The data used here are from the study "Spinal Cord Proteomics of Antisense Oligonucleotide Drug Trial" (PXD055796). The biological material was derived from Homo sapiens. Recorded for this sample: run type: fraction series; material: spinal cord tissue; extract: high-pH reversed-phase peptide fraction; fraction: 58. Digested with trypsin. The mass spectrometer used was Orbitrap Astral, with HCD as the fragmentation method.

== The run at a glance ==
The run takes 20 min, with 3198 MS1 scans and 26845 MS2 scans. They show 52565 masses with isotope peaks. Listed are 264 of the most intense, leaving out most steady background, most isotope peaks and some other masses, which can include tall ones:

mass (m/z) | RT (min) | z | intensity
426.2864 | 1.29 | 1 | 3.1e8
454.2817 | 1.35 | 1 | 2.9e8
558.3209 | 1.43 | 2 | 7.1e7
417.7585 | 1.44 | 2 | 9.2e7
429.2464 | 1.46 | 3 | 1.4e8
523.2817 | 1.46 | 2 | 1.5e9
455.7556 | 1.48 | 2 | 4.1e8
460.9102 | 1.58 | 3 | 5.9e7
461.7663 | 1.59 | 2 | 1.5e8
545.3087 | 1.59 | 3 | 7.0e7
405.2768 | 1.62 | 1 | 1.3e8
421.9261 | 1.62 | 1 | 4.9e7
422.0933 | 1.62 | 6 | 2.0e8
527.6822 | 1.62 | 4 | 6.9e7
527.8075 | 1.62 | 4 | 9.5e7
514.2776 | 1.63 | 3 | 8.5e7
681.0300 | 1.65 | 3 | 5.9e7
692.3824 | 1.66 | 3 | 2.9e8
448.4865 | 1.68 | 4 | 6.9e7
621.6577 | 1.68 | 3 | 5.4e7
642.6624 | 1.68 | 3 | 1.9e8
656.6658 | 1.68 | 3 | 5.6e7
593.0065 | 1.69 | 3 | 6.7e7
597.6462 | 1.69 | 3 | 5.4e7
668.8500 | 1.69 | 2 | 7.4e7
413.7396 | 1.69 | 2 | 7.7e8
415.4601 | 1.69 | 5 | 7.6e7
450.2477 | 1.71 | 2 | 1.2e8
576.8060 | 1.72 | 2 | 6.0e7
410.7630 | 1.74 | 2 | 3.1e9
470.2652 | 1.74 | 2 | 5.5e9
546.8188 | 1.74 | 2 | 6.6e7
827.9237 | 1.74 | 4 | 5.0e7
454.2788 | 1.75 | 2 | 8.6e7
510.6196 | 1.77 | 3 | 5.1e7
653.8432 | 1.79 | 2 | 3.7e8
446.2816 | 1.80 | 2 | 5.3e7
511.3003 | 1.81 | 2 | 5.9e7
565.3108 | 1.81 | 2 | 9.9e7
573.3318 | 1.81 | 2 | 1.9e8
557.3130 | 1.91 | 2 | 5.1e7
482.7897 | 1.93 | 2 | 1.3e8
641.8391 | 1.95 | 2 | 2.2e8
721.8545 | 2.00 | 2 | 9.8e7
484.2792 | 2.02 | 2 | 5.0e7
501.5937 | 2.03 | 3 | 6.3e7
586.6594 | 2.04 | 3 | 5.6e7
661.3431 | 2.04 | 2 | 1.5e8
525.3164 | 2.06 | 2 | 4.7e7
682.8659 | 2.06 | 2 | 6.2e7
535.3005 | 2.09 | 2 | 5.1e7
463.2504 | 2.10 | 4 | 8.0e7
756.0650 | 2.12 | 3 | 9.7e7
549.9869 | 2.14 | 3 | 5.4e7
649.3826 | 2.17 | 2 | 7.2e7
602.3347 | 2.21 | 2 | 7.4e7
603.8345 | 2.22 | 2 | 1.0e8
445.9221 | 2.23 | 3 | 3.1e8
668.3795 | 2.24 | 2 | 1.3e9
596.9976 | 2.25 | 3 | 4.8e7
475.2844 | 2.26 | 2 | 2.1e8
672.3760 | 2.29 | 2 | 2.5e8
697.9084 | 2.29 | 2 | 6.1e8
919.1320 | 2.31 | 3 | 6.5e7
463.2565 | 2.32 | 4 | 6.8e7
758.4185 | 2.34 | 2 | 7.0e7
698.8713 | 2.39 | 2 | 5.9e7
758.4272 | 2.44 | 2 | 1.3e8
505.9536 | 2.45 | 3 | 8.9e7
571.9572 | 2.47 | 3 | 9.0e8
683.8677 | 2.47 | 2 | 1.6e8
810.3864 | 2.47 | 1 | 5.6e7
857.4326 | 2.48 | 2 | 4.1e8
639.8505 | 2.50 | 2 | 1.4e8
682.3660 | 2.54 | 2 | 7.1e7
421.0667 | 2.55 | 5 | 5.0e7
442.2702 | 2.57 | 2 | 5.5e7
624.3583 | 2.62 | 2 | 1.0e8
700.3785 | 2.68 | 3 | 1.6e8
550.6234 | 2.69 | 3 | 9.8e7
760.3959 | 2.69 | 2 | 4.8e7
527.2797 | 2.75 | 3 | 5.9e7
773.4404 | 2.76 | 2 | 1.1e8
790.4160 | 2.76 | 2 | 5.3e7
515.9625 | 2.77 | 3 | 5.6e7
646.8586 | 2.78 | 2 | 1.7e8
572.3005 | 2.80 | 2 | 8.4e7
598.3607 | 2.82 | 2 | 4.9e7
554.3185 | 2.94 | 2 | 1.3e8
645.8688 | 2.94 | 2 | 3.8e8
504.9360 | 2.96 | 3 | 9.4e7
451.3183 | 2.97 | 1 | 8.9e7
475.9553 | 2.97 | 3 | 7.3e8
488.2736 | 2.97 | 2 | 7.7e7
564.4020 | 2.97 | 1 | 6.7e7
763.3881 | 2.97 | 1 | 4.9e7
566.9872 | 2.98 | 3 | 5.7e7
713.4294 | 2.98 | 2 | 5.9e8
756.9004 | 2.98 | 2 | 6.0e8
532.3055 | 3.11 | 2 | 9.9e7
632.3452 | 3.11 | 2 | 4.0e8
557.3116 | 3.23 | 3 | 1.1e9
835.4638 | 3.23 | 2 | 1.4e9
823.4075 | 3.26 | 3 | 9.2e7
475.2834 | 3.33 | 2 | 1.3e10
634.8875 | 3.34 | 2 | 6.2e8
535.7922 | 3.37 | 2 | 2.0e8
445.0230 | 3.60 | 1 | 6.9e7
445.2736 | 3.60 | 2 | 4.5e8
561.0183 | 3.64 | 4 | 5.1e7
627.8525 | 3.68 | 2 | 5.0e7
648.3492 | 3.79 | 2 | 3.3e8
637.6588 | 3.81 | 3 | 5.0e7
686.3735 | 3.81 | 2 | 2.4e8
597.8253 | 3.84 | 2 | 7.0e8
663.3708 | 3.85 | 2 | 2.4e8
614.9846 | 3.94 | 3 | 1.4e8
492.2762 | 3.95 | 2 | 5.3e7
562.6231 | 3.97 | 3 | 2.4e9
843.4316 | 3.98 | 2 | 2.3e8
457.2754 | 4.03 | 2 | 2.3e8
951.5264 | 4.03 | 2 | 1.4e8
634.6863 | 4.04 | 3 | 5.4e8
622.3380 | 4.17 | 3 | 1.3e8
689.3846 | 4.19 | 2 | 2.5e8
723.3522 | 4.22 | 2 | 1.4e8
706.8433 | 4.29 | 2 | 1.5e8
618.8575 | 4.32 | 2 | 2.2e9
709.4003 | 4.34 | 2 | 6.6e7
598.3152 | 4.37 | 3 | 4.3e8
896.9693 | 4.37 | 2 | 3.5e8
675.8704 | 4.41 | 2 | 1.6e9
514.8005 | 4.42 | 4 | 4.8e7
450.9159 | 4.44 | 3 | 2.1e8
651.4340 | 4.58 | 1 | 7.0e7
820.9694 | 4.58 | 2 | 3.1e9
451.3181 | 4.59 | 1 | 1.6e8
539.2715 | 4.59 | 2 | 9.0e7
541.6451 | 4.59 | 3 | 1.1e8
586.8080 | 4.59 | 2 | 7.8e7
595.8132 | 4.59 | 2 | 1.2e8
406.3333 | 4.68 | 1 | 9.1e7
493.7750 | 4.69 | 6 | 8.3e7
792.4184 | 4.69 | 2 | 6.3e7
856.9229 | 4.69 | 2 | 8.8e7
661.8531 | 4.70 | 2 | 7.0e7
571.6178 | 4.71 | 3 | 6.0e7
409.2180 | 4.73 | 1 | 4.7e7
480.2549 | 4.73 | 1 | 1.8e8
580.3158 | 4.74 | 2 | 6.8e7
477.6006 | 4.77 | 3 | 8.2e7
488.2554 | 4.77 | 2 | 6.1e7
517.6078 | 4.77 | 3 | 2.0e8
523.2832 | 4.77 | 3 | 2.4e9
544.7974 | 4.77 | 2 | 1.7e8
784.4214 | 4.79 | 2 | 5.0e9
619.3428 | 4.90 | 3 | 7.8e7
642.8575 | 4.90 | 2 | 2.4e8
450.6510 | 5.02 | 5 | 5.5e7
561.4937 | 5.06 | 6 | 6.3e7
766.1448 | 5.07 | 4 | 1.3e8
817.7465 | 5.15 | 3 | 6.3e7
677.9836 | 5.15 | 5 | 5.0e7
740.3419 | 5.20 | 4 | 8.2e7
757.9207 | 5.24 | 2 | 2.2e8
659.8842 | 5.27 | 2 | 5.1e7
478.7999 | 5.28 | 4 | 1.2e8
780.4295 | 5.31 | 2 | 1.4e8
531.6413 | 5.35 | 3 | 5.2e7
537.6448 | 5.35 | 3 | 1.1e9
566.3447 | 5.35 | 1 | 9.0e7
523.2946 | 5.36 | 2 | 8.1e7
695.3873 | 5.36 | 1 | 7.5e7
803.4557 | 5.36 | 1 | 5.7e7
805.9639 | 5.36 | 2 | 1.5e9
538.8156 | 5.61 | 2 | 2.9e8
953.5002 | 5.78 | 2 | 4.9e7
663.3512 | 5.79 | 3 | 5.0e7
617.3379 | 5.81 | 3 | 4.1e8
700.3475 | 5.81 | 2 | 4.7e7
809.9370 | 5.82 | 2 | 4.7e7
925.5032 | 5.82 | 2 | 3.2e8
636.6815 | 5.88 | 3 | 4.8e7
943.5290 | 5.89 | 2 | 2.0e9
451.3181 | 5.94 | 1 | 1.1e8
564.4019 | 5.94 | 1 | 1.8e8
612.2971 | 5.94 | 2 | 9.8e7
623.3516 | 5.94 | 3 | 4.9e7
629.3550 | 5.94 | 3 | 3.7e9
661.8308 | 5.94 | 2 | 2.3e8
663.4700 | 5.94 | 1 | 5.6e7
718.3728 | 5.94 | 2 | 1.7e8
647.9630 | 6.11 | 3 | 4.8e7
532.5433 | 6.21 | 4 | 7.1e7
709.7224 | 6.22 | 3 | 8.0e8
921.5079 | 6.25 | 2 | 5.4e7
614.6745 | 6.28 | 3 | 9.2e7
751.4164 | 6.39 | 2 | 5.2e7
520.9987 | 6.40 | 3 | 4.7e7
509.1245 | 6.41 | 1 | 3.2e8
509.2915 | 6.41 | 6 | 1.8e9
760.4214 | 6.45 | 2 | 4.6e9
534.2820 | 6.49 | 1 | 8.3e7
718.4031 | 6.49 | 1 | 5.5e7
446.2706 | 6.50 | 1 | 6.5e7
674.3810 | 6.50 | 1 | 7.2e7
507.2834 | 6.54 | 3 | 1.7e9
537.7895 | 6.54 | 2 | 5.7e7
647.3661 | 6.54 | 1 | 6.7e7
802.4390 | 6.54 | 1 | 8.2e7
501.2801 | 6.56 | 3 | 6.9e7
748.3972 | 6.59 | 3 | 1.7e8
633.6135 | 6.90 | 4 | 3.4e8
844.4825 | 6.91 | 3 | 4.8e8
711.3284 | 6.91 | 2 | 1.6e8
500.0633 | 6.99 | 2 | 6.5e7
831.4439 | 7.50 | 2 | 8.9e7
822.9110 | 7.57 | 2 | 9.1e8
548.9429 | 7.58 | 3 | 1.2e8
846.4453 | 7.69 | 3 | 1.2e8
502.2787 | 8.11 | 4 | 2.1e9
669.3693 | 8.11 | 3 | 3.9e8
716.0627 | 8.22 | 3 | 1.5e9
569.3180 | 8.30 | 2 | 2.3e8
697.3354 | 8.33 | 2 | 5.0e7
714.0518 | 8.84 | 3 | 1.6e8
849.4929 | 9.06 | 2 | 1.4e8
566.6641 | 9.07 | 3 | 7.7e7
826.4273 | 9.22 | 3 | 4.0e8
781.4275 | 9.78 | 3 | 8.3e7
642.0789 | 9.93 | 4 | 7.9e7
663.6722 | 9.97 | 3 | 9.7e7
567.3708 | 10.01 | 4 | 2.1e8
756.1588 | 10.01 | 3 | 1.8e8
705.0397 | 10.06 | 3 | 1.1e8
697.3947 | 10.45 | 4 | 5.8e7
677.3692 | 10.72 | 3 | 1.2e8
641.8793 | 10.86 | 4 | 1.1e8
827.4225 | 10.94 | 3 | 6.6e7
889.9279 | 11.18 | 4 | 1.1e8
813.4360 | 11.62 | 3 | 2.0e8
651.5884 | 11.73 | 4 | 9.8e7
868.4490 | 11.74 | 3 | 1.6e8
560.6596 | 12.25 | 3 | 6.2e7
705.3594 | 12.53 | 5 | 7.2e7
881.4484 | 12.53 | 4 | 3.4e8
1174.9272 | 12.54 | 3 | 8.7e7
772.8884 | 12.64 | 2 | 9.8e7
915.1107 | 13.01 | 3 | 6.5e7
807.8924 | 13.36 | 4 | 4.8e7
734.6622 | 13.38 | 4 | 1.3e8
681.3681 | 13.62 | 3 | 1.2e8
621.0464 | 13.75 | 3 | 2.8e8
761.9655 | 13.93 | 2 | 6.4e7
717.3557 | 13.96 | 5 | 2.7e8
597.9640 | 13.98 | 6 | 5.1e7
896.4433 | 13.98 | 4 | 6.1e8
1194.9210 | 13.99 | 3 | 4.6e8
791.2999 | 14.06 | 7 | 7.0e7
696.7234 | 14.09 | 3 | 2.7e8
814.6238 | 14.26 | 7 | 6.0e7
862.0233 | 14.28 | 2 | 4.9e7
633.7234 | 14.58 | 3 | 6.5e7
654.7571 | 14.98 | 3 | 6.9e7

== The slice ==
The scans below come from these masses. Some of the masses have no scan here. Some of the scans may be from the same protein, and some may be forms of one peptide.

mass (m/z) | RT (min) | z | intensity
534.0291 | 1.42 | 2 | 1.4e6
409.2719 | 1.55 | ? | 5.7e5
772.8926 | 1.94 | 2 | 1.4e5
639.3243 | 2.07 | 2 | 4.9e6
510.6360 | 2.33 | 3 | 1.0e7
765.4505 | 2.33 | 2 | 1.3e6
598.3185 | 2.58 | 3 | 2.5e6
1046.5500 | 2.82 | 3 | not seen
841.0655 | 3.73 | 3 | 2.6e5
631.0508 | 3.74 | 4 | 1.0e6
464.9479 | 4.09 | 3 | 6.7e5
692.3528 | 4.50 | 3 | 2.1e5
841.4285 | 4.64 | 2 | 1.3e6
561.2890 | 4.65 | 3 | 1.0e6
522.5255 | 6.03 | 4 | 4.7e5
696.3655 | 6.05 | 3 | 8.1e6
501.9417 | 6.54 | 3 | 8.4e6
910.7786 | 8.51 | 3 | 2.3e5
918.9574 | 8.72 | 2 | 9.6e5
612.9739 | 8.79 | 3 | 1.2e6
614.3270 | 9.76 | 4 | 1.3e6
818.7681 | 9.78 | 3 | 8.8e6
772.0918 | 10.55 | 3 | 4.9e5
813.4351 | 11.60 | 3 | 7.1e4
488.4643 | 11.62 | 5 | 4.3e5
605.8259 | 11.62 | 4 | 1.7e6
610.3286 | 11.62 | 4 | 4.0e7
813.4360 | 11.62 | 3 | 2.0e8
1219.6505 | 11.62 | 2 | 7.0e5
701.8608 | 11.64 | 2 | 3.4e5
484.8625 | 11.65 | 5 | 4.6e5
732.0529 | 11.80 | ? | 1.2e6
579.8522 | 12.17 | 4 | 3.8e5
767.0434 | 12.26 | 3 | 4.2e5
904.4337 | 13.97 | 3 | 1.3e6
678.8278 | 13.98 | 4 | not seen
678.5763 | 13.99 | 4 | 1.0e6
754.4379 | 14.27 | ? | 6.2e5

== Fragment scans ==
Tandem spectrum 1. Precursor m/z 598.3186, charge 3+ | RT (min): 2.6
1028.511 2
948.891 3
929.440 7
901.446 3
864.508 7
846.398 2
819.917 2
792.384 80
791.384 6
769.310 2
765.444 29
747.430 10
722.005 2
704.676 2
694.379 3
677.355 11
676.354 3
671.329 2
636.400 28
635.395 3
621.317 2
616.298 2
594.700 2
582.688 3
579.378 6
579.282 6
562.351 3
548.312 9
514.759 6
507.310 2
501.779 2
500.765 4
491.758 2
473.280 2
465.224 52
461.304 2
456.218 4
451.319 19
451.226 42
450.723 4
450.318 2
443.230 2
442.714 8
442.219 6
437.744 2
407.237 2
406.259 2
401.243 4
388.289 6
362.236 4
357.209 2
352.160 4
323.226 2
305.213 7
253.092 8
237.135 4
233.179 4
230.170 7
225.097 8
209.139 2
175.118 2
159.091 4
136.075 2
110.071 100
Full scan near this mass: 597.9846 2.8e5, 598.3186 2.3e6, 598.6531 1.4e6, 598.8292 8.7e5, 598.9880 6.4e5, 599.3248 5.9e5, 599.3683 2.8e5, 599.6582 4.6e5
Interpreted peaks: y1 +K[+304.2071] at 451.319 | y2 +Q at 579.378 | y3 +G at 636.400 | y4 +E at 765.444 | y5 +V at 864.508 | b1 +[+304.2071]-G at 362.236 | b2 +W at 548.312 | b3 +E at 677.355 | b4 +N[+0.9840] at 792.384 | b5 +H at 929.440 | b5++ at 465.224 | b6 +V at 1028.511 | b6++ at 514.759 | b7++ +E at 579.282 | y2-NH3 at 562.351 | y4-H2O at 747.430 | b5-H2O++ at 456.218 | a5 at 901.446 | internal HV-CO at 209.139 | internal N[+0.9840]H-CO at 225.097 | internal HV at 237.135 | internal N[+0.9840]H at 253.092 | internal N[+0.9840]HV at 352.160 | imm. H at 110.071 | imm. W at 159.091 | cleaved tag at 305.213
Match: [+304.2071]-GWEN[+0.9840]HVEGQK[+304.2071]
Certainty: almost certain, 99%
Alternative assignments: -

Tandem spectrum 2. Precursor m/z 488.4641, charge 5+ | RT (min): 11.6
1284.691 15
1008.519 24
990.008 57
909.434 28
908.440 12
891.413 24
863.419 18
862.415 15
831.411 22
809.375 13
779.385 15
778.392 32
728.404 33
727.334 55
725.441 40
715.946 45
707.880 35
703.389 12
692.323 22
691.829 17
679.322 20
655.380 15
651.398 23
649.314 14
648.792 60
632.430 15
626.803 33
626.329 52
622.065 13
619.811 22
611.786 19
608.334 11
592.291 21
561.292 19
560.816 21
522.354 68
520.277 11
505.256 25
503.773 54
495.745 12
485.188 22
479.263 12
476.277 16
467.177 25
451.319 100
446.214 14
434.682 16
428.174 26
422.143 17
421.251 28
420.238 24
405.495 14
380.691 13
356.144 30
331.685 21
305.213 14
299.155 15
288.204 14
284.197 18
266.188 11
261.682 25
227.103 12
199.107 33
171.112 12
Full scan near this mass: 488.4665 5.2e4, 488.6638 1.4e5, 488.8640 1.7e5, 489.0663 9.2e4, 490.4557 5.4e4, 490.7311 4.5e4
Interpreted peaks: y1 +K[+304.2071] at 451.319 | y2 +A at 522.354 | y2++ at 261.682 | y3 +E at 651.398 | y6++ +PEE at 503.773 | b1 +[+304.2071]-D at 420.238 | b3 +GD at 592.291 | b4 +S at 679.322 | b5 +V at 778.392 | b6 +M at 909.434 | b6-H2O at 891.413 | internal PEE at 356.144 | internal PEEE at 485.188 | cleaved tag at 305.213
Match: [+304.2071]-DGDSVMVLPTIPEEEAK[+304.2071]
Certainty: almost certain, 99%
Alternative assignments: -

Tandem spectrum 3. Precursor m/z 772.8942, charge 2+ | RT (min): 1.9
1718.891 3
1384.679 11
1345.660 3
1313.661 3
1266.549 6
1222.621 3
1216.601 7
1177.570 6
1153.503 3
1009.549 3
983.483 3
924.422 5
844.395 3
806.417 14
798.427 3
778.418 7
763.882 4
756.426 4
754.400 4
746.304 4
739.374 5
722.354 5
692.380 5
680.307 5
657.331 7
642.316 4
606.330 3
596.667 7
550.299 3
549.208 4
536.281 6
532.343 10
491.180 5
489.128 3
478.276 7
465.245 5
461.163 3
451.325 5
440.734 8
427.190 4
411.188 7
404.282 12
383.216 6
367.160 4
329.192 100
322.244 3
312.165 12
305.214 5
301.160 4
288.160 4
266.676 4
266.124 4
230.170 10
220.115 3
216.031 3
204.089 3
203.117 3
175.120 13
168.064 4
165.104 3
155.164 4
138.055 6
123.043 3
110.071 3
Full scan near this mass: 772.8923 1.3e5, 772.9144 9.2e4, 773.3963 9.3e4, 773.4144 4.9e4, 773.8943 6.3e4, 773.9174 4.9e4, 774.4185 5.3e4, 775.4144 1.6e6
Interpreted peaks: y1 +R at 175.120 | y3 +PG at 329.192 | y6 +PTD at 642.316 | y7 +P at 739.374 | b1 +[+304.2071]-V at 404.282 | b3 +GA at 532.343 | b4 +C[+57.0215] at 692.380 | b5 +N at 806.417 | b9 at 1216.601 | b10 +P at 1313.661 | y3-NH3 at 312.165 | y4-NH3 at 427.190 | y7-NH3 at 722.354 | b7-NH3 at 983.483 | a5 at 778.418 | precursor-H2O++ at 763.882 | internal PPTD at 411.188 | cleaved tag at 305.214
Match: [+304.2071]-VGAC[+57.0215]NPPTDPGR
Certainty: almost certain, 99%
Alternative assignments: -

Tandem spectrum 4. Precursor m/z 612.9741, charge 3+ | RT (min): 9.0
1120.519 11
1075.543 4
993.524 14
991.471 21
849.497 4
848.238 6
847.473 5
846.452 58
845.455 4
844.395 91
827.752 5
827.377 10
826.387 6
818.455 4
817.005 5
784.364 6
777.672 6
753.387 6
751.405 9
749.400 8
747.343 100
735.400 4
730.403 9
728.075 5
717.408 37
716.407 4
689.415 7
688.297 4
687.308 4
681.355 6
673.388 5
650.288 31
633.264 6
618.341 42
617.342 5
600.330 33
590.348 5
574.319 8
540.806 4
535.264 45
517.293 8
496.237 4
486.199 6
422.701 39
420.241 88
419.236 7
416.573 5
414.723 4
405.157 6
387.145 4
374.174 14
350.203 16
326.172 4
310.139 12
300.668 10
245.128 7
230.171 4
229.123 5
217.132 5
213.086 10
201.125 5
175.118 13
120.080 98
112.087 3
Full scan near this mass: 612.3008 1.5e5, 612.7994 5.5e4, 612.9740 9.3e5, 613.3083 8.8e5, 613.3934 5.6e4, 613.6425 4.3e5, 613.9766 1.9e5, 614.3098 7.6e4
Interpreted peaks: y1 +R at 175.118 | y4 +LC[+57.0215]S at 535.264 | y5 +D at 650.288 | y6 +P at 747.343 | y6++ at 374.174 | y7 +P at 844.395 | y7++ at 422.701 | y8 +F at 991.471 | y8++ at 496.237 | y9 +E at 1120.519 | b1 +[+304.2071]-D at 420.241 | b2 +P at 517.293 | b3 +T at 618.341 | b4 +V at 717.408 | b5 +E at 846.452 | b6 +F at 993.524 | y3-NH3 at 405.157 | y5-NH3 at 633.264 | y7-H2O at 826.387 | y7-NH3 at 827.377 | b3-H2O at 600.330 | a3 at 590.348 | a4 at 689.415 | a5 at 818.455 | internal PD at 213.086 | internal FP-CO at 217.132 | internal FP at 245.128 | internal PPD at 310.139 | internal PDL at 326.172 | internal PDLC[+57.0215] at 486.199 | imm. R-NH3 at 112.087 | imm. F at 120.080
Match: [+304.2071]-DPTVEFPPDLC[+57.0215]SR
Certainty: almost certain, 99%
Alternative assignments: -

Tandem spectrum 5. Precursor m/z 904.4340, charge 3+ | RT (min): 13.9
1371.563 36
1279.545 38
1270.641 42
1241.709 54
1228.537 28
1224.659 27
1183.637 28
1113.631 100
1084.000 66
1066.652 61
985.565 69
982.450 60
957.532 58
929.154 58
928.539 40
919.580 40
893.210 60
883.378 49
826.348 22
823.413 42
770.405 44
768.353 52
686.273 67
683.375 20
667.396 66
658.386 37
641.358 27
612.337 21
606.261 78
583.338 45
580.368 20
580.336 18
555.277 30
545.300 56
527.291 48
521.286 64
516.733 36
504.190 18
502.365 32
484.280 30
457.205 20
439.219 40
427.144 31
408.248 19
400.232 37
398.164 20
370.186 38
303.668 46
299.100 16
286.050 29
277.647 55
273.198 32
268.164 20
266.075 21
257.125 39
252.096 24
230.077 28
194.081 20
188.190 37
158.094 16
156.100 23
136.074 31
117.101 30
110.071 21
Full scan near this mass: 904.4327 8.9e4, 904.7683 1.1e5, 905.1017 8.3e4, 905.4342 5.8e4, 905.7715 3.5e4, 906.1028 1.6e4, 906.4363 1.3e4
Interpreted peaks: y4 at 545.300 | y5 +L at 658.386 | y8 +VVE at 985.565 | y9 +Q at 1113.631 | y10 +Q at 1241.709 | b2 +[+304.2071]-TD at 521.286 | b4 +SC[+57.0215] at 768.353 | b5 +D at 883.378 | b6 +V at 982.450 | b9 +NDC[+57.0215] at 1371.563 | y1-NH3 at 158.094 | y4-H2O at 527.291 | y5-NH3 at 641.358 | y6-NH3 at 770.405 | y8-H2O++ at 484.280 | y10-NH3 at 1224.659 | y10-H2O++ at 612.337 | a3 at 580.336
Match: [+304.2071]-TDSC[+57.0215]DVNDC[+57.0215]VQQVVELLQER
Certainty: almost certain, 99%
Alternative assignments: -

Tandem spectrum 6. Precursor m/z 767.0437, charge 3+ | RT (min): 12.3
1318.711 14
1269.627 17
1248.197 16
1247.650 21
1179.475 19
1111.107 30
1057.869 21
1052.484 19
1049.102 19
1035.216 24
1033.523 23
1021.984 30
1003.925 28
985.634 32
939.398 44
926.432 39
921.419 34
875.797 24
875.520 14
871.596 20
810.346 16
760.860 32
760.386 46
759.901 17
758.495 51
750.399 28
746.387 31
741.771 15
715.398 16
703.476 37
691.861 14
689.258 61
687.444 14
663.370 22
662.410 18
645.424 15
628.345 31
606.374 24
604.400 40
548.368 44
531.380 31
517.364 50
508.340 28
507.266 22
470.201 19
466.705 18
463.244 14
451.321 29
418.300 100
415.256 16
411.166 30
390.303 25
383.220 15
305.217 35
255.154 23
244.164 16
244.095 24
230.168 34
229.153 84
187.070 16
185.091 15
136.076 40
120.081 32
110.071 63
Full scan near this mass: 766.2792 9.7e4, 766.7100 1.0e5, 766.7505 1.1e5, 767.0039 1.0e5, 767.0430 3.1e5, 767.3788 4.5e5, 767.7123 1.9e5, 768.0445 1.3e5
Interpreted peaks: y2 +PI at 229.153 | y5 +YD[+21.9819]C[+57.0215] at 689.258 | y7 +HI at 939.398 | y7++ at 470.201 | y8 +I at 1052.484 | b1 +[+304.2071]-I at 418.300 | b2 +V at 517.364 | b3 +S at 604.400 | b4 +V at 703.476 | b6 +GD at 875.520 | b9 +DQE at 1247.650 | a1 at 390.303 | imm. H at 110.071 | imm. Y at 136.076 | cleaved tag at 305.217
Match: [+304.2071]-IVSVGDDQEIHIYDC[+57.0215]PI plus a sodium ion in place of a proton (+21.982 Da), site not determined
Certainty: highly likely, 90%
Alternative assignments: -

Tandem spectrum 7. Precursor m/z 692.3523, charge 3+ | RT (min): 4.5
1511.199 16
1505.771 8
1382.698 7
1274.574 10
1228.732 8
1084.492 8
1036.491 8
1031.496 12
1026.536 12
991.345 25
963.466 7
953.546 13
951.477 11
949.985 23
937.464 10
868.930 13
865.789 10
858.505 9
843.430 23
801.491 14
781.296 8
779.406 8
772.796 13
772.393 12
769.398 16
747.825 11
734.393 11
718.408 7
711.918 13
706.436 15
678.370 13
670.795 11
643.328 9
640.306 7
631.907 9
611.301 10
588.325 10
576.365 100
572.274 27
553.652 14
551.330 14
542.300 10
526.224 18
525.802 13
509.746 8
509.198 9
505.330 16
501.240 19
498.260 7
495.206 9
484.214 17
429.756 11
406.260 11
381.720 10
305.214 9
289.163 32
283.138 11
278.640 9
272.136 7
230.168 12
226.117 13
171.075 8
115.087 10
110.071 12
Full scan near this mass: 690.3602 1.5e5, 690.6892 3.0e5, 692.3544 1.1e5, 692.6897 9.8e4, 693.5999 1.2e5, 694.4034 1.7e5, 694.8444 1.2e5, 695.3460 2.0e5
Interpreted peaks: y2 +NR at 289.163 | y4 +PD at 501.240 | y5 +A at 572.274 | y7 +SI at 772.393 | y8 +A at 843.430 | y12 at 1274.574 | b1 +[+304.2071]-T at 406.260 | b2 +V at 505.330 | b3 +A at 576.365 | b6 +PQG at 858.505 | y2-NH3 at 272.136 | y4-NH3 at 484.214 | internal PQG at 283.138 | internal PQGQD at 526.224 | cleaved tag at 305.214
Match: [+304.2071]-TVAPQGQDMASIAPDNR
Certainty: almost certain, 99%
Alternative assignments: -

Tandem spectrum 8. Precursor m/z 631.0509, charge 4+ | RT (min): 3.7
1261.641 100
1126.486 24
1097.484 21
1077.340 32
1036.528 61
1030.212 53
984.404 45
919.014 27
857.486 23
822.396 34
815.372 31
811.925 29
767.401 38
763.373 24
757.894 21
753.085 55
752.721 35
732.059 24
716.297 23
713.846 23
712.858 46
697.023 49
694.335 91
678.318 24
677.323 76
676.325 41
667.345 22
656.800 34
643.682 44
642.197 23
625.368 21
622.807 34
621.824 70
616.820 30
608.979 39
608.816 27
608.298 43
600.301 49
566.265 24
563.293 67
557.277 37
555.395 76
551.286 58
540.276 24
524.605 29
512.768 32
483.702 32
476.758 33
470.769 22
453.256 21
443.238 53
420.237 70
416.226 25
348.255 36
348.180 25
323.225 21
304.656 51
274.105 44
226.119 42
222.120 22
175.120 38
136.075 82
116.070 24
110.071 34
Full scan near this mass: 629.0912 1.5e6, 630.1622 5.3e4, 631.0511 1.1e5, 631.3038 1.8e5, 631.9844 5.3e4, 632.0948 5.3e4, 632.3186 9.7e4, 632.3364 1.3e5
Interpreted peaks: y1 +R at 175.120 | y4 +PNG at 443.238 | y4++ at 222.120 | y5 +N at 557.277 | y6 +H at 694.335 | y7 +Q at 822.396 | y9 +TI at 1036.528 | y11 +PQ at 1261.641 | y12++ +Y at 712.858 | b1 +[+304.2071]-D at 420.237 | b2 +M at 551.286 | b3 +G at 608.298 | b6 +SC[+57.0215]E at 984.404 | b7 +I at 1097.484 | y11-NH3++ at 622.807 | b4-H2O at 677.323 | imm. H at 110.071 | imm. Y at 136.075
Match: [+304.2071]-DMGSC[+57.0215]EIYPQTIQHNPNGR
Certainty: almost certain, 99%
Alternative assignments: -

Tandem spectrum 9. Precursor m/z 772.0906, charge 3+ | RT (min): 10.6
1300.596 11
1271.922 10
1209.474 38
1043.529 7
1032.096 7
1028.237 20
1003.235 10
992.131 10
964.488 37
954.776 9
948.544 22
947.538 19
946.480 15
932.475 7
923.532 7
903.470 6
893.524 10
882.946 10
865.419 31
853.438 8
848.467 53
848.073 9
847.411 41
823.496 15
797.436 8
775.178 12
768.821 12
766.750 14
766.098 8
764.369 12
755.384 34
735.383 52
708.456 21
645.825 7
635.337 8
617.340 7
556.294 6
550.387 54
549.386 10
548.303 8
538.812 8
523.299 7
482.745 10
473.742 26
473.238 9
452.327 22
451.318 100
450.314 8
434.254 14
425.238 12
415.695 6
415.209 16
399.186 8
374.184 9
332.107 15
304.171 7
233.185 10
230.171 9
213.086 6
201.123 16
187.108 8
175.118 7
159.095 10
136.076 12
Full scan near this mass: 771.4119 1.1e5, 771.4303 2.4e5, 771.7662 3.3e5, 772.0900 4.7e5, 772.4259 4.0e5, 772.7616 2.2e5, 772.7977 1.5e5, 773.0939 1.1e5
Interpreted peaks: y1 +K[+304.2071] at 451.318 | y2 +V at 550.387 | y5 +DDL at 893.524 | b1 +[+304.2071]-E at 434.254 | b2 +N at 548.303 | b3 +S at 635.337 | b4 +E at 764.369 | b5 +T at 865.419 | b6 +V at 964.488 | y7-NH3++ at 538.812 | b5-H2O at 847.411 | b6-H2O at 946.480
Match: [+304.2071]-ENSETVVTGSLDDLVK[+304.2071]
Certainty: almost certain, 99%
Alternative assignments: -
Probable co-eluting peptide: [+304.2071]-SEVDIVVSEDLNGTVK[+304.2071] (3+), giving y4 at 708.456 | b4 at 735.383 | b5 at 848.467 | b6 at 947.538

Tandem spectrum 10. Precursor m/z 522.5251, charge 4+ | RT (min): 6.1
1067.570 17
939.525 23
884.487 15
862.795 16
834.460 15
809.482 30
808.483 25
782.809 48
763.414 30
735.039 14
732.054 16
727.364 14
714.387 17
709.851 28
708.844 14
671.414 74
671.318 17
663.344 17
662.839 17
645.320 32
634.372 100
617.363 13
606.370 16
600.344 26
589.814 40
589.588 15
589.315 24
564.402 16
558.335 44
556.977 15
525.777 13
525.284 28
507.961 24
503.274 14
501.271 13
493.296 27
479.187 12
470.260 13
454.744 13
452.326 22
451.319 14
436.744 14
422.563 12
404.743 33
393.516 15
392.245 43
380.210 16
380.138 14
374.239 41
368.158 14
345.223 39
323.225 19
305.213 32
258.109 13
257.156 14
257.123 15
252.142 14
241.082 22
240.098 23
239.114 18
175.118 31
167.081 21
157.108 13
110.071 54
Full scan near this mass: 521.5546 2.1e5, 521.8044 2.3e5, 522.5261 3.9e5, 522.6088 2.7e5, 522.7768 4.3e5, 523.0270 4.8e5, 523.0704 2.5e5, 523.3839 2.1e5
Interpreted peaks: y1 +R at 175.118 | y3 +GL at 345.223 | y5 +NV at 558.335 | y6 +L at 671.414 | y7 +H at 808.483 | y7++ at 404.743 | y8 +M at 939.525 | y8++ at 470.260 | y9 +Q at 1067.570 | y11++ +EQ at 662.839 | y12++ +E at 727.364 | b1 +[+304.2071]-S at 392.245 | b3 +EL at 634.372 | b4 +E at 763.414 | b9++ at 708.844 | y1-H2O at 157.108 | y9-NH3++ at 525.777 | y10-NH3++ at 589.814 | b2-H2O at 503.274 | a2 at 493.296 | a3 at 606.370 | internal EQ-H2O at 240.098 | internal QQ at 257.123 | internal EQ at 258.109 | imm. H at 110.071 | cleaved tag at 305.213 | y11++ isotope at 663.344
Match: [+304.2071]-SELEEQQMHLNVGLR
Certainty: almost certain, 99%
Alternative assignments: -

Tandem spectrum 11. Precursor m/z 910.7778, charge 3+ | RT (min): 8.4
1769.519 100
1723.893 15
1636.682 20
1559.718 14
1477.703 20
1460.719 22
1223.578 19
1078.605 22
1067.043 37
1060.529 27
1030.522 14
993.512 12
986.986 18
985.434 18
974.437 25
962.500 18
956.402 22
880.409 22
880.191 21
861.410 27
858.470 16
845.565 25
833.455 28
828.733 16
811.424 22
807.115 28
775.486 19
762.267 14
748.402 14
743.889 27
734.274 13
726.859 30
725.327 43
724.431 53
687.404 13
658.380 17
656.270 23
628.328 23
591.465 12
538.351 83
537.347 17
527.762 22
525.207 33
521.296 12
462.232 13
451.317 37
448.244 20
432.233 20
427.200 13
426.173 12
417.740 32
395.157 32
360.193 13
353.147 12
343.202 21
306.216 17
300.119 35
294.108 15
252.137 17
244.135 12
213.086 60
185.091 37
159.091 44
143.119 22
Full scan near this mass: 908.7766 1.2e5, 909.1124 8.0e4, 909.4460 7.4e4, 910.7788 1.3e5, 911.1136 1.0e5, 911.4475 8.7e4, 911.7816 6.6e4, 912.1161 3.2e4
Interpreted peaks: y1 +K[+304.2071] at 451.317 | y2 +S at 538.351 | y3 +W at 724.431 | y6 +PEQ at 1078.605 | b6 at 656.270 | y4-H2O++ at 417.740 | b4-H2O at 395.157 | internal SPD at 300.119 | internal PDWGYD at 734.274 | imm. W at 159.091
Match: [+42.0106]-ASPDWGYDDK[+304.2071]NGPEQWSK[+304.2071]
Certainty: highly likely, 90%
Alternative assignments: -

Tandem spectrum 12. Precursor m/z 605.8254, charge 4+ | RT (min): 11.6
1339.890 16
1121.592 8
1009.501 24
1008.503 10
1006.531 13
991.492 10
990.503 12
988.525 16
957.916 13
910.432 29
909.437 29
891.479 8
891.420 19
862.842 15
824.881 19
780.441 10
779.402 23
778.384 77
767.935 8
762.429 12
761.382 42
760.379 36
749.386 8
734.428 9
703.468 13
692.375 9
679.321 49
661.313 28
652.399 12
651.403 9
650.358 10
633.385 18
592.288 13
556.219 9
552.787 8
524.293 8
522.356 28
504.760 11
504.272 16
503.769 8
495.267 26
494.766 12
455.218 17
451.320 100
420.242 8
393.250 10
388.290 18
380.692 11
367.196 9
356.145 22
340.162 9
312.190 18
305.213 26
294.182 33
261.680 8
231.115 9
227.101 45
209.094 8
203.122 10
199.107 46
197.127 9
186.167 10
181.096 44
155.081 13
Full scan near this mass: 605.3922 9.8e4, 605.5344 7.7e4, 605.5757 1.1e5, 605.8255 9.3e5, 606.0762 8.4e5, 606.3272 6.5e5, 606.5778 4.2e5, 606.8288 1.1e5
Interpreted peaks: no assignments
Match: no peptide assigned

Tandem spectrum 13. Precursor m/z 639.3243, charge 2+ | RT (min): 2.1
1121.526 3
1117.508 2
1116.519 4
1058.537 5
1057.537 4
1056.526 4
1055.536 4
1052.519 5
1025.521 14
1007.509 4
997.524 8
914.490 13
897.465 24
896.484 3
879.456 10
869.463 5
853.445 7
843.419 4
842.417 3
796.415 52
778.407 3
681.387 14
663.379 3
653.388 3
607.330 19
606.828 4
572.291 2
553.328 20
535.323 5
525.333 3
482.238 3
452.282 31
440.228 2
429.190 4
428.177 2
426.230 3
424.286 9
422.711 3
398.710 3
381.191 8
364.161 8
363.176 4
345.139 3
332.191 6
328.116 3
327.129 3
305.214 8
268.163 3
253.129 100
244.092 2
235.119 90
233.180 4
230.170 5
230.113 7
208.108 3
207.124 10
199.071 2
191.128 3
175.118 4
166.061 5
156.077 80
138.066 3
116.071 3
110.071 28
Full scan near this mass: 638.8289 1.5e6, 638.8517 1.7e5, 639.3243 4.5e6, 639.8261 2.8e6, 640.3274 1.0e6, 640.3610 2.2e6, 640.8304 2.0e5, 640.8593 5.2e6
Interpreted peaks: y1 +H at 156.077 | y2 +P at 253.129 | y3 +Q at 381.191 | y4 +T at 482.238 | b1 +[+304.2071]-F at 452.282 | b2 +T at 553.328 | b3 +Q at 681.387 | b4 +D at 796.415 | b5 +T at 897.465 | b6 +Q at 1025.521 | y1-H2O at 138.066 | y2-H2O at 235.119 | y3-H2O at 363.176 | y3-NH3 at 364.161 | b2-H2O at 535.323 | b3-H2O at 663.379 | b4-H2O at 778.407 | b5-H2O at 879.456 | b6-H2O at 1007.509 | a1 at 424.286 | a2 at 525.333 | a3 at 653.388 | a5 at 869.463 | a6 at 997.524 | internal TQ at 230.113 | internal QD at 244.092 | internal TQD-H2O at 327.129 | internal TQD at 345.139 | imm. H at 110.071 | cleaved tag at 305.214
Match: [+304.2071]-FTQDTQPH
Certainty: almost certain, 99%
Alternative assignments: -

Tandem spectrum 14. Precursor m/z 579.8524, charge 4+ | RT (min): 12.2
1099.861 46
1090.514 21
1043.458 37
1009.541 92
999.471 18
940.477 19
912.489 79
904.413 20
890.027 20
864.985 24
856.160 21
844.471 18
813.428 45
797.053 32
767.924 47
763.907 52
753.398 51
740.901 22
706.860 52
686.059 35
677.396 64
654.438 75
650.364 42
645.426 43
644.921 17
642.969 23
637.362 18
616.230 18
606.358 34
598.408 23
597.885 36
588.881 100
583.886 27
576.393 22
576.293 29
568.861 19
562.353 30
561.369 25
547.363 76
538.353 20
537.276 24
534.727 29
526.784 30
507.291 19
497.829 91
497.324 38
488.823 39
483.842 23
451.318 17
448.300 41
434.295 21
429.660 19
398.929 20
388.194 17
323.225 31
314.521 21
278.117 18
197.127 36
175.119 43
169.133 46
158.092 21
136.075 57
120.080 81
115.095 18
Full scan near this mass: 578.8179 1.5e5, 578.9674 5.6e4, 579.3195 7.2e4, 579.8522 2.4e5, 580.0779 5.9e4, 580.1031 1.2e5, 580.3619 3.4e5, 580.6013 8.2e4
Interpreted peaks: y1 +R at 175.119 | y4 +NFT at 537.276 | y5 +L at 650.364 | y6 +Y at 813.428 | y7 +V at 912.489 | y8 +P at 1009.541 | b3++ +[+304.2071]-K[+304.2071]AS at 448.300 | b4++ +V at 497.829 | b5++ +V at 547.363 | b6++ +T at 597.885 | b7++ +L at 654.438 | y1-NH3 at 158.092 | b4-H2O++ at 488.823 | b5-H2O++ at 538.353 | b6-H2O++ at 588.881 | b7-H2O++ at 645.426 | internal PV-CO at 169.133 | internal PV at 197.127 | imm. F at 120.080 | imm. Y at 136.075
Match: [+304.2071]-K[+304.2071]ASVVTLPVYLNFTR
Certainty: almost certain, 99%
Alternative assignments: -

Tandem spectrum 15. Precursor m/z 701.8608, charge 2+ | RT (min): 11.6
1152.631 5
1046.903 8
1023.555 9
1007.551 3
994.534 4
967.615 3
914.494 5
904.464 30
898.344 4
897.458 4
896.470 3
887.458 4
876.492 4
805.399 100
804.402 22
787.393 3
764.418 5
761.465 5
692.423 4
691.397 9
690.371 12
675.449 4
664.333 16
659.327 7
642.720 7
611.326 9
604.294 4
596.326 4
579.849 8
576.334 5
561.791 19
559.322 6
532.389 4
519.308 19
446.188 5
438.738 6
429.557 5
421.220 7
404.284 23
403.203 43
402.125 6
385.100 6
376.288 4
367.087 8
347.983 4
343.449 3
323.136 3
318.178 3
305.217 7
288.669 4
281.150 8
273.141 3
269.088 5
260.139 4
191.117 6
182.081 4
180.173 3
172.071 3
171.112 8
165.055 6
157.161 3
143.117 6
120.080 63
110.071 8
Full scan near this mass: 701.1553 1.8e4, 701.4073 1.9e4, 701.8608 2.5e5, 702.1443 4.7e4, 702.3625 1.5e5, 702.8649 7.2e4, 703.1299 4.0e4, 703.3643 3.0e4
Interpreted peaks: y1 +Y at 182.081 | y2 +V at 281.150 | b1 +[+304.2071]-V at 404.284 | b2 +D at 519.308 | b3 +G at 576.334 | b4 +N at 690.371 | b5 +D at 805.399 | b6 +V at 904.464 | b5-H2O at 787.393 | b6-NH3 at 887.458 | a1 at 376.288 | internal AV-CO at 143.117 | internal AV at 171.112 | internal GN at 172.071 | internal VFA at 318.178 | internal DGND at 402.125 | imm. F at 120.080
Match: [+304.2071]-VDGNDVFAVY
Certainty: almost certain, 99%
Alternative assignments: -

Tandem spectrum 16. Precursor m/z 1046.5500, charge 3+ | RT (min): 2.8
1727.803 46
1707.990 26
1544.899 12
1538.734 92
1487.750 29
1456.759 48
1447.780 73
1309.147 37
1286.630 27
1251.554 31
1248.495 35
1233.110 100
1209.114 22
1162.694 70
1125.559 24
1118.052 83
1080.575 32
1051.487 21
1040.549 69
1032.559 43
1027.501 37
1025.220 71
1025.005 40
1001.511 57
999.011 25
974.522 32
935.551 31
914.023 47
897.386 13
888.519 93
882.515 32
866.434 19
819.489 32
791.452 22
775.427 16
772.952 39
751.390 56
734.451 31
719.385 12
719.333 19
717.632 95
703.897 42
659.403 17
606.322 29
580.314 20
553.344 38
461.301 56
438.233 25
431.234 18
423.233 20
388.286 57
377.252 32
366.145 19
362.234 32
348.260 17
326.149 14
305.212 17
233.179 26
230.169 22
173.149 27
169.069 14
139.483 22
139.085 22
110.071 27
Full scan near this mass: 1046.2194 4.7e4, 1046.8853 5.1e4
Interpreted peaks: y4 at 734.451 | y5 +G at 791.452 | y6 +P at 888.519 | y9 +SHK[+304.2071] at 1544.899 | y9++ at 772.952 | b4 at 719.385 | b5 +M[+15.9949] at 866.434 | y3-H2O at 659.403 | b19-NH3++ at 1286.630 | a1 at 348.260 | precursor-NH3+++ at 1040.549 | imm. H at 110.071 | cleaved tag at 305.212
Match: [+304.2071]-AEVDM[+15.9949]DTDAPQVSHK[+304.2071]PGGEPK[+304.2071] at M+1
Certainty: about even, 60%
Alternative assignments: none of these - about even, 40%

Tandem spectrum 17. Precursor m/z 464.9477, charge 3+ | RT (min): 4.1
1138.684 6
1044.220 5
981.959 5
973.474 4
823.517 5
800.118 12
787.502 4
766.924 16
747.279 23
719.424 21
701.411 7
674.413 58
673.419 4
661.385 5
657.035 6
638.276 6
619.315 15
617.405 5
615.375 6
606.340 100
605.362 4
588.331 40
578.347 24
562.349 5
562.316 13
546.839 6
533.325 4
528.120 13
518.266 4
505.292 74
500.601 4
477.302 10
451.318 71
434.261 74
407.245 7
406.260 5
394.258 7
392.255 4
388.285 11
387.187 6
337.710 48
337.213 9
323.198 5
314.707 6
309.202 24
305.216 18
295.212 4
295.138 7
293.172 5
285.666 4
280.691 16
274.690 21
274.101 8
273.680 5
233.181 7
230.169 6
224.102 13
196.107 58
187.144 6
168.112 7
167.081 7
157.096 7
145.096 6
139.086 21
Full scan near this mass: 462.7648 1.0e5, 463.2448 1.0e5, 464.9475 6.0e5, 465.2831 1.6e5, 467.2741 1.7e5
Interpreted peaks: y1 +K[+304.2071] at 451.318 | y2++ +P at 274.690 | y3 +S[-18.0106] at 617.405 | y3++ at 309.202 | y4 +G at 674.413 | y4++ at 337.710 | y5 +L at 787.502 | y5++ at 394.258 | b1 +[+304.2071]-E at 434.261 | b2 +A at 505.292 | b3 +T at 606.340 | b4 +L at 719.424 | b3-H2O at 588.331 | b4-H2O at 701.411 | a1 at 406.260 | a2 at 477.302 | a3 at 578.347 | internal S[-18.0106]P-CO at 139.086 | internal S[-18.0106]P at 167.081 | internal GS[-18.0106]P at 224.102 | cleaved tag at 305.216
Match: [+304.2071]-EATLGS[-18.0106]PK[+304.2071]
Certainty: highly likely, 90%
Alternative assignments: -

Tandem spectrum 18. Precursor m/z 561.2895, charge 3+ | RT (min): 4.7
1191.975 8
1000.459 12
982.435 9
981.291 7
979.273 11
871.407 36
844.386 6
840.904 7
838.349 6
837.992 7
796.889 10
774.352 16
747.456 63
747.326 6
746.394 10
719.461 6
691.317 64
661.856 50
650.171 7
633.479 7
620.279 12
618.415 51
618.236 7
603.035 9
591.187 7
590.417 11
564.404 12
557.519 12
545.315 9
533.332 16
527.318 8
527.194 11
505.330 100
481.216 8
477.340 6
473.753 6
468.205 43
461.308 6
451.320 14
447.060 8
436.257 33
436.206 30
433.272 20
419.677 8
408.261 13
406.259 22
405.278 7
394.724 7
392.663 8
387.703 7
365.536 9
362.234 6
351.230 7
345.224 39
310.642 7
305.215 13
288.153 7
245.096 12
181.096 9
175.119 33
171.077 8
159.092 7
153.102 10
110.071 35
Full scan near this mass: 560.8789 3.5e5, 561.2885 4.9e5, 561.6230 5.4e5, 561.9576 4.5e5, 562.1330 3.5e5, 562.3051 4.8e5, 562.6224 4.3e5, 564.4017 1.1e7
Interpreted peaks: y1 +R at 175.119 | y3 +GL at 345.224 | y5 +C[+57.0215]D at 620.279 | y5++ at 310.642 | y6 +A at 691.317 | y7 +M[+15.9949] at 838.349 | y7++ at 419.677 | y8++ +P at 468.205 | b1 +[+304.2071]-T at 406.259 | b2 +V at 505.330 | b3 +I at 618.415 | b4 +E at 747.456 | y7-CH4SO at 774.352 | y8-CH4SO at 871.407 | y8-CH4SO++ at 436.206 | a2 at 477.340 | a3 at 590.417 | a4 at 719.461 | internal PM[+15.9949] at 245.096 | internal PM[+15.9949]AC[+57.0215]D at 591.187 | cleaved tag at 305.215
Match: [+304.2071]-TVIEPM[+15.9949]AC[+57.0215]DGLR
Certainty: almost certain, 99%
Alternative assignments: -

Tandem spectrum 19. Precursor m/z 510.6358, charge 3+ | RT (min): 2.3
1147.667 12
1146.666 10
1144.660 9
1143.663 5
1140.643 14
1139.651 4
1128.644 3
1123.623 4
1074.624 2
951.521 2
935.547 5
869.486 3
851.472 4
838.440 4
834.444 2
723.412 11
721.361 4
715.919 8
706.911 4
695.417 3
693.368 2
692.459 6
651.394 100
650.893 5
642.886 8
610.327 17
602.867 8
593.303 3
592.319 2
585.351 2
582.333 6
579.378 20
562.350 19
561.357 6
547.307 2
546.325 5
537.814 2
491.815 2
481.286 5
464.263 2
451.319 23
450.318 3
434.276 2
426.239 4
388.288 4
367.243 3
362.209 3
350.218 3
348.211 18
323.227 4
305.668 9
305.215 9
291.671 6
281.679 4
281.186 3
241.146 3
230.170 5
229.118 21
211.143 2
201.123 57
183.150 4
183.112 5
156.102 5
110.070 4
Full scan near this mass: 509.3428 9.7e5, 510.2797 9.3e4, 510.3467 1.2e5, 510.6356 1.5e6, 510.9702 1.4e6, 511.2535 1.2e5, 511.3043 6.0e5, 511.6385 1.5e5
Interpreted peaks: y1 +K[+304.2071] at 451.319 | y2 +Q at 579.378 | y3 +L at 692.459 | y5 +NE at 935.547 | y6++ +R at 546.325 | y7++ +L at 602.867 | y8++ +P at 651.394 | y9++ +E at 715.919 | b2 +VE at 229.118 | b7 at 838.440 | b8 +L at 951.521 | y2-NH3 at 562.350 | y2-NH3++ at 281.679 | y6-NH3 at 1074.624 | y6-NH3++ at 537.814 | y8-NH3++ at 642.886 | y9-H2O++ at 706.911 | a2 at 201.123 | internal PL-CO at 183.150 | internal PL at 211.143 | internal PLR at 367.243 | internal PLRN at 481.286 | internal PLRNE at 610.327 | internal PLRNEL at 723.412 | cleaved tag at 305.215
Match: VEPLRNELQK[+304.2071]
Certainty: almost certain, 99%
Alternative assignments: -

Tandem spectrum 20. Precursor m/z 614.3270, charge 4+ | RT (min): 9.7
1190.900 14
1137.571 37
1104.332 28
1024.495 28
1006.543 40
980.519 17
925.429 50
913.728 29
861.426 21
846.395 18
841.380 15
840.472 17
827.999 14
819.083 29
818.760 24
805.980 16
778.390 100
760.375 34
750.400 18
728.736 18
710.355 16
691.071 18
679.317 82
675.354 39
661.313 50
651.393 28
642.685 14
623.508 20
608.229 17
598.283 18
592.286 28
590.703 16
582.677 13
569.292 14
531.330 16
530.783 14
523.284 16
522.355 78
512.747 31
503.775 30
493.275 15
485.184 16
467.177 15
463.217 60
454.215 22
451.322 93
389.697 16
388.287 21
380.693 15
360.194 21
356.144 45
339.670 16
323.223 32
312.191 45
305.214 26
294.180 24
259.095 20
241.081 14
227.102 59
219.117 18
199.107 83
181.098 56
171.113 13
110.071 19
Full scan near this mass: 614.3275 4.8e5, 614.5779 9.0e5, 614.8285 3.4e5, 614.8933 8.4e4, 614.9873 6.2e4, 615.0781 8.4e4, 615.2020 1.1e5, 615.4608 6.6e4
Against scan 2, this peptide measures about 15.99 Da heavier. The peaks in common include scan 2's b3, b4, b5, y1, y2, y3 and y6++. Moved by the same mass: that scan's b6 to 925.429.
Interpreted peaks: y1 +K[+304.2071] at 451.322 | y2 +A at 522.355 | y3 +E at 651.393 | y6 +PEE at 1006.543 | y6++ at 503.775 | b3 +[+304.2071]-DGD at 592.286 | b4 +S at 679.317 | b5 +V at 778.390 | b6 +M[+15.9949] at 925.429 | b7 +V at 1024.495 | b8 +L at 1137.571 | y15-H2O++ at 980.519 | b4-H2O at 661.313 | b5-H2O at 760.375 | b6-CH4SO at 861.426 | a5 at 750.400 | internal LPT-H2O at 294.180 | internal LPT at 312.191 | internal PEE at 356.144 | internal M[+15.9949]VL at 360.194 | internal PEEE at 485.184 | cleaved tag at 305.214
Match: [+304.2071]-DGDSVM[+15.9949]VLPTIPEEEAK[+304.2071]
Certainty: almost certain, 99%
Alternative assignments: -

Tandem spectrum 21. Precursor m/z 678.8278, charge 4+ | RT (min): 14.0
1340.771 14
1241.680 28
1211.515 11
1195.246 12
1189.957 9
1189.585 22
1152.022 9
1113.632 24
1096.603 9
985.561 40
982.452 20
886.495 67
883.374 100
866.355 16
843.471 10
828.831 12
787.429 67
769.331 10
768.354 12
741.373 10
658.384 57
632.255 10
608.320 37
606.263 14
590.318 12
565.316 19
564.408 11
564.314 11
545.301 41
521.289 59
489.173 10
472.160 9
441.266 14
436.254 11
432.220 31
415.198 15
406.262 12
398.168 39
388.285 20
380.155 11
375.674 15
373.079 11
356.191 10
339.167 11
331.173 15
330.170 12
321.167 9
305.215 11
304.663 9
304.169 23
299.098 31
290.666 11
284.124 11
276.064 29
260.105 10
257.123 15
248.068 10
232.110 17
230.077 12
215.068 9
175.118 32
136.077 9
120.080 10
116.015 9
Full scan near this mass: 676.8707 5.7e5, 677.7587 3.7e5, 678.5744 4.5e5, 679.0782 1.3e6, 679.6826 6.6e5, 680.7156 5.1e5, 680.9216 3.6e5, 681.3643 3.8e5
Interpreted peaks: y1 +R at 175.118 | y3 +QE at 432.220 | y4 +L at 545.301 | y5 +L at 658.384 | y6 +E at 787.429 | y7 +V at 886.495 | y8 +V at 985.561 | y9 +Q at 1113.632 | y10 +Q at 1241.680 | y11 +V at 1340.771 | b1 +[+304.2071]-T at 406.262 | b2 +D at 521.289 | b3 +S at 608.320 | b4 +C[+57.0215] at 768.354 | b5 +D at 883.374 | b6 +V at 982.452 | b8 +ND at 1211.515 | y3-NH3 at 415.198 | y9-NH3 at 1096.603 | b3-H2O at 590.318 | internal ND at 230.077 | internal C[+57.0215]V-CO at 232.110 | internal SC[+57.0215] at 248.068 | internal QQ at 257.123 | internal C[+57.0215]V at 260.105 | internal C[+57.0215]D at 276.064 | internal VQQ at 356.191 | internal C[+57.0215]DVN at 489.173 | cleaved tag at 305.215
Match: [+304.2071]-TDSC[+57.0215]DVNDC[+57.0215]VQQVVELLQER at M+1
Certainty: almost certain, 99%
Alternative assignments: -

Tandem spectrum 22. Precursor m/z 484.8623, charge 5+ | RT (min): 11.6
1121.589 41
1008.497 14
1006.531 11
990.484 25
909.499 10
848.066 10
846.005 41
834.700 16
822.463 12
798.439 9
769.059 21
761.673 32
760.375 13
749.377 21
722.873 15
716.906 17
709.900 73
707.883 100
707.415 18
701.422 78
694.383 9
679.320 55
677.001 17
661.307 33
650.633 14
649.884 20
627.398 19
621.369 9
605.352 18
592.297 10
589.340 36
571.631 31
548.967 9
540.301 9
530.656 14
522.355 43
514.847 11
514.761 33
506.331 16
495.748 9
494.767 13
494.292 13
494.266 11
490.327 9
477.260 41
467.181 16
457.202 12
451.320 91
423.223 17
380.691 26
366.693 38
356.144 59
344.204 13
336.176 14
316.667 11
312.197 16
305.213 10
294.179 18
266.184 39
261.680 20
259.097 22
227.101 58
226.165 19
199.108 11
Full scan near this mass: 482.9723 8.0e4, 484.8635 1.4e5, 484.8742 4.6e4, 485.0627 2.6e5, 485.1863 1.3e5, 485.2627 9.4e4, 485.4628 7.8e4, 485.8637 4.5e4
Interpreted peaks: no assignments
Match: none found

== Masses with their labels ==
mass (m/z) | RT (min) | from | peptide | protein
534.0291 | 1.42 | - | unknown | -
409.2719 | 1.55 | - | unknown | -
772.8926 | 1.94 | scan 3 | [+304.2071]-VGAC[+57.0215]NPPTDPGR | DYNC1H1
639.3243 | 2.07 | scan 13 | [+304.2071]-FTQDTQPH | DYNC1H1
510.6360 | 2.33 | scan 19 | VEPLRNELQK[+304.2071] | DYNC1H1
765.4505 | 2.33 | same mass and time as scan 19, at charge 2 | VEPLRNELQK[+304.2071] | DYNC1H1
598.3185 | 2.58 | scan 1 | [+304.2071]-GWEN[+0.9840]HVEGQK[+304.2071] | DYNC1H1
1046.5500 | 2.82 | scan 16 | [+304.2071]-AEVDM[+15.9949]DTDAPQVSHK[+304.2071]PGGEPK[+304.2071] at M+1 (uncertain) | DYNC1H1, if the peptide is right
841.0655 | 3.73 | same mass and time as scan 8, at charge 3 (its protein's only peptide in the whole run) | [+304.2071]-DMGSC[+57.0215]EIYPQTIQHNPNGR | COPB2 (rests on one peptide)
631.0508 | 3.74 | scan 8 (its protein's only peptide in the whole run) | [+304.2071]-DMGSC[+57.0215]EIYPQTIQHNPNGR | COPB2 (rests on one peptide)
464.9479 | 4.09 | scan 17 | [+304.2071]-EATLGS[-18.0106]PK[+304.2071] | ANK2
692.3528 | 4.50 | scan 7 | [+304.2071]-TVAPQGQDMASIAPDNR | ANK2
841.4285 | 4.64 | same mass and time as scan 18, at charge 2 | [+304.2071]-TVIEPM[+15.9949]AC[+57.0215]DGLR | ATP2B4
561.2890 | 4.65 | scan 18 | [+304.2071]-TVIEPM[+15.9949]AC[+57.0215]DGLR | ATP2B4
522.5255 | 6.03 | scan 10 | [+304.2071]-SELEEQQMHLNVGLR | DYNC1H1
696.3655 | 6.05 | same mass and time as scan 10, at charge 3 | [+304.2071]-SELEEQQMHLNVGLR | DYNC1H1
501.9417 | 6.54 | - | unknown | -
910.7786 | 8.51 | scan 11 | [+42.0106]-ASPDWGYDDK[+304.2071]NGPEQWSK[+304.2071] | CA1
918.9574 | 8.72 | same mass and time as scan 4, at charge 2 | [+304.2071]-DPTVEFPPDLC[+57.0215]SR | DYNC1H1
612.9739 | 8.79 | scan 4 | [+304.2071]-DPTVEFPPDLC[+57.0215]SR | DYNC1H1
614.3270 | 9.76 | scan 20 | [+304.2071]-DGDSVM[+15.9949]VLPTIPEEEAK[+304.2071] | PRDX6
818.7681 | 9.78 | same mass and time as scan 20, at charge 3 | [+304.2071]-DGDSVM[+15.9949]VLPTIPEEEAK[+304.2071] | PRDX6
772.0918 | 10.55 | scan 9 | [+304.2071]-ENSETVVTGSLDDLVK[+304.2071] | SKIC8
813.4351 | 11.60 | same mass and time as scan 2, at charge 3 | [+304.2071]-DGDSVMVLPTIPEEEAK[+304.2071] | PRDX6
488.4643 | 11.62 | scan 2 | [+304.2071]-DGDSVMVLPTIPEEEAK[+304.2071] | PRDX6
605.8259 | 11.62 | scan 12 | unknown | -
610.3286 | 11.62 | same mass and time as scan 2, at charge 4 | [+304.2071]-DGDSVMVLPTIPEEEAK[+304.2071] | PRDX6
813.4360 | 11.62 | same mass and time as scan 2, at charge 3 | [+304.2071]-DGDSVMVLPTIPEEEAK[+304.2071] | PRDX6
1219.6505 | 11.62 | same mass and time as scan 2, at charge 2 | [+304.2071]-DGDSVMVLPTIPEEEAK[+304.2071] | PRDX6
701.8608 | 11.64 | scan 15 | [+304.2071]-VDGNDVFAVY | BCKDHA
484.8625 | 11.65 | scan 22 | unknown | -
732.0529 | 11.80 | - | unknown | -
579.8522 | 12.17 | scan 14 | [+304.2071]-K[+304.2071]ASVVTLPVYLNFTR | DYNC1H1
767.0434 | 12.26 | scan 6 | [+304.2071]-IVSVGDDQEIHIYDC[+57.0215]PI with a sodium ion in place of a proton (+21.982 Da) (unlocalised) | SKIC8
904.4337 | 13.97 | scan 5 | [+304.2071]-TDSC[+57.0215]DVNDC[+57.0215]VQQVVELLQER | PAPSS1
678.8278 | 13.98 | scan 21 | [+304.2071]-TDSC[+57.0215]DVNDC[+57.0215]VQQVVELLQER at M+1 | PAPSS1
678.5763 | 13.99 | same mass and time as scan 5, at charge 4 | [+304.2071]-TDSC[+57.0215]DVNDC[+57.0215]VQQVVELLQER | PAPSS1
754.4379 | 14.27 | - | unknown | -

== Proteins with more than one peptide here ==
- Scans 1, 3, 4, 10, 13, 14 and 19: 7 peptides of Cytoplasmic dynein 1 heavy chain 1 (DYNC1H1, Q14204). These scans cover residues 672-681, 2709-2720, 2784-2791, 3192-3206, 3409-3418, 3683-3695 and 4601-4615 of its 4646 residues. Scan 16 may belong here too.
- Scans 6 and 9: 2 peptides of Superkiller complex protein 8 (SKIC8, Q9GZS3). These scans cover residues 30-45 and 289-305 of its 305 residues.
- Scans 7 and 17: 2 peptides of Ankyrin-2 (ANK2, Q01484). These scans cover residues 2310-2317 and 3371-3387 of its 3957 residues.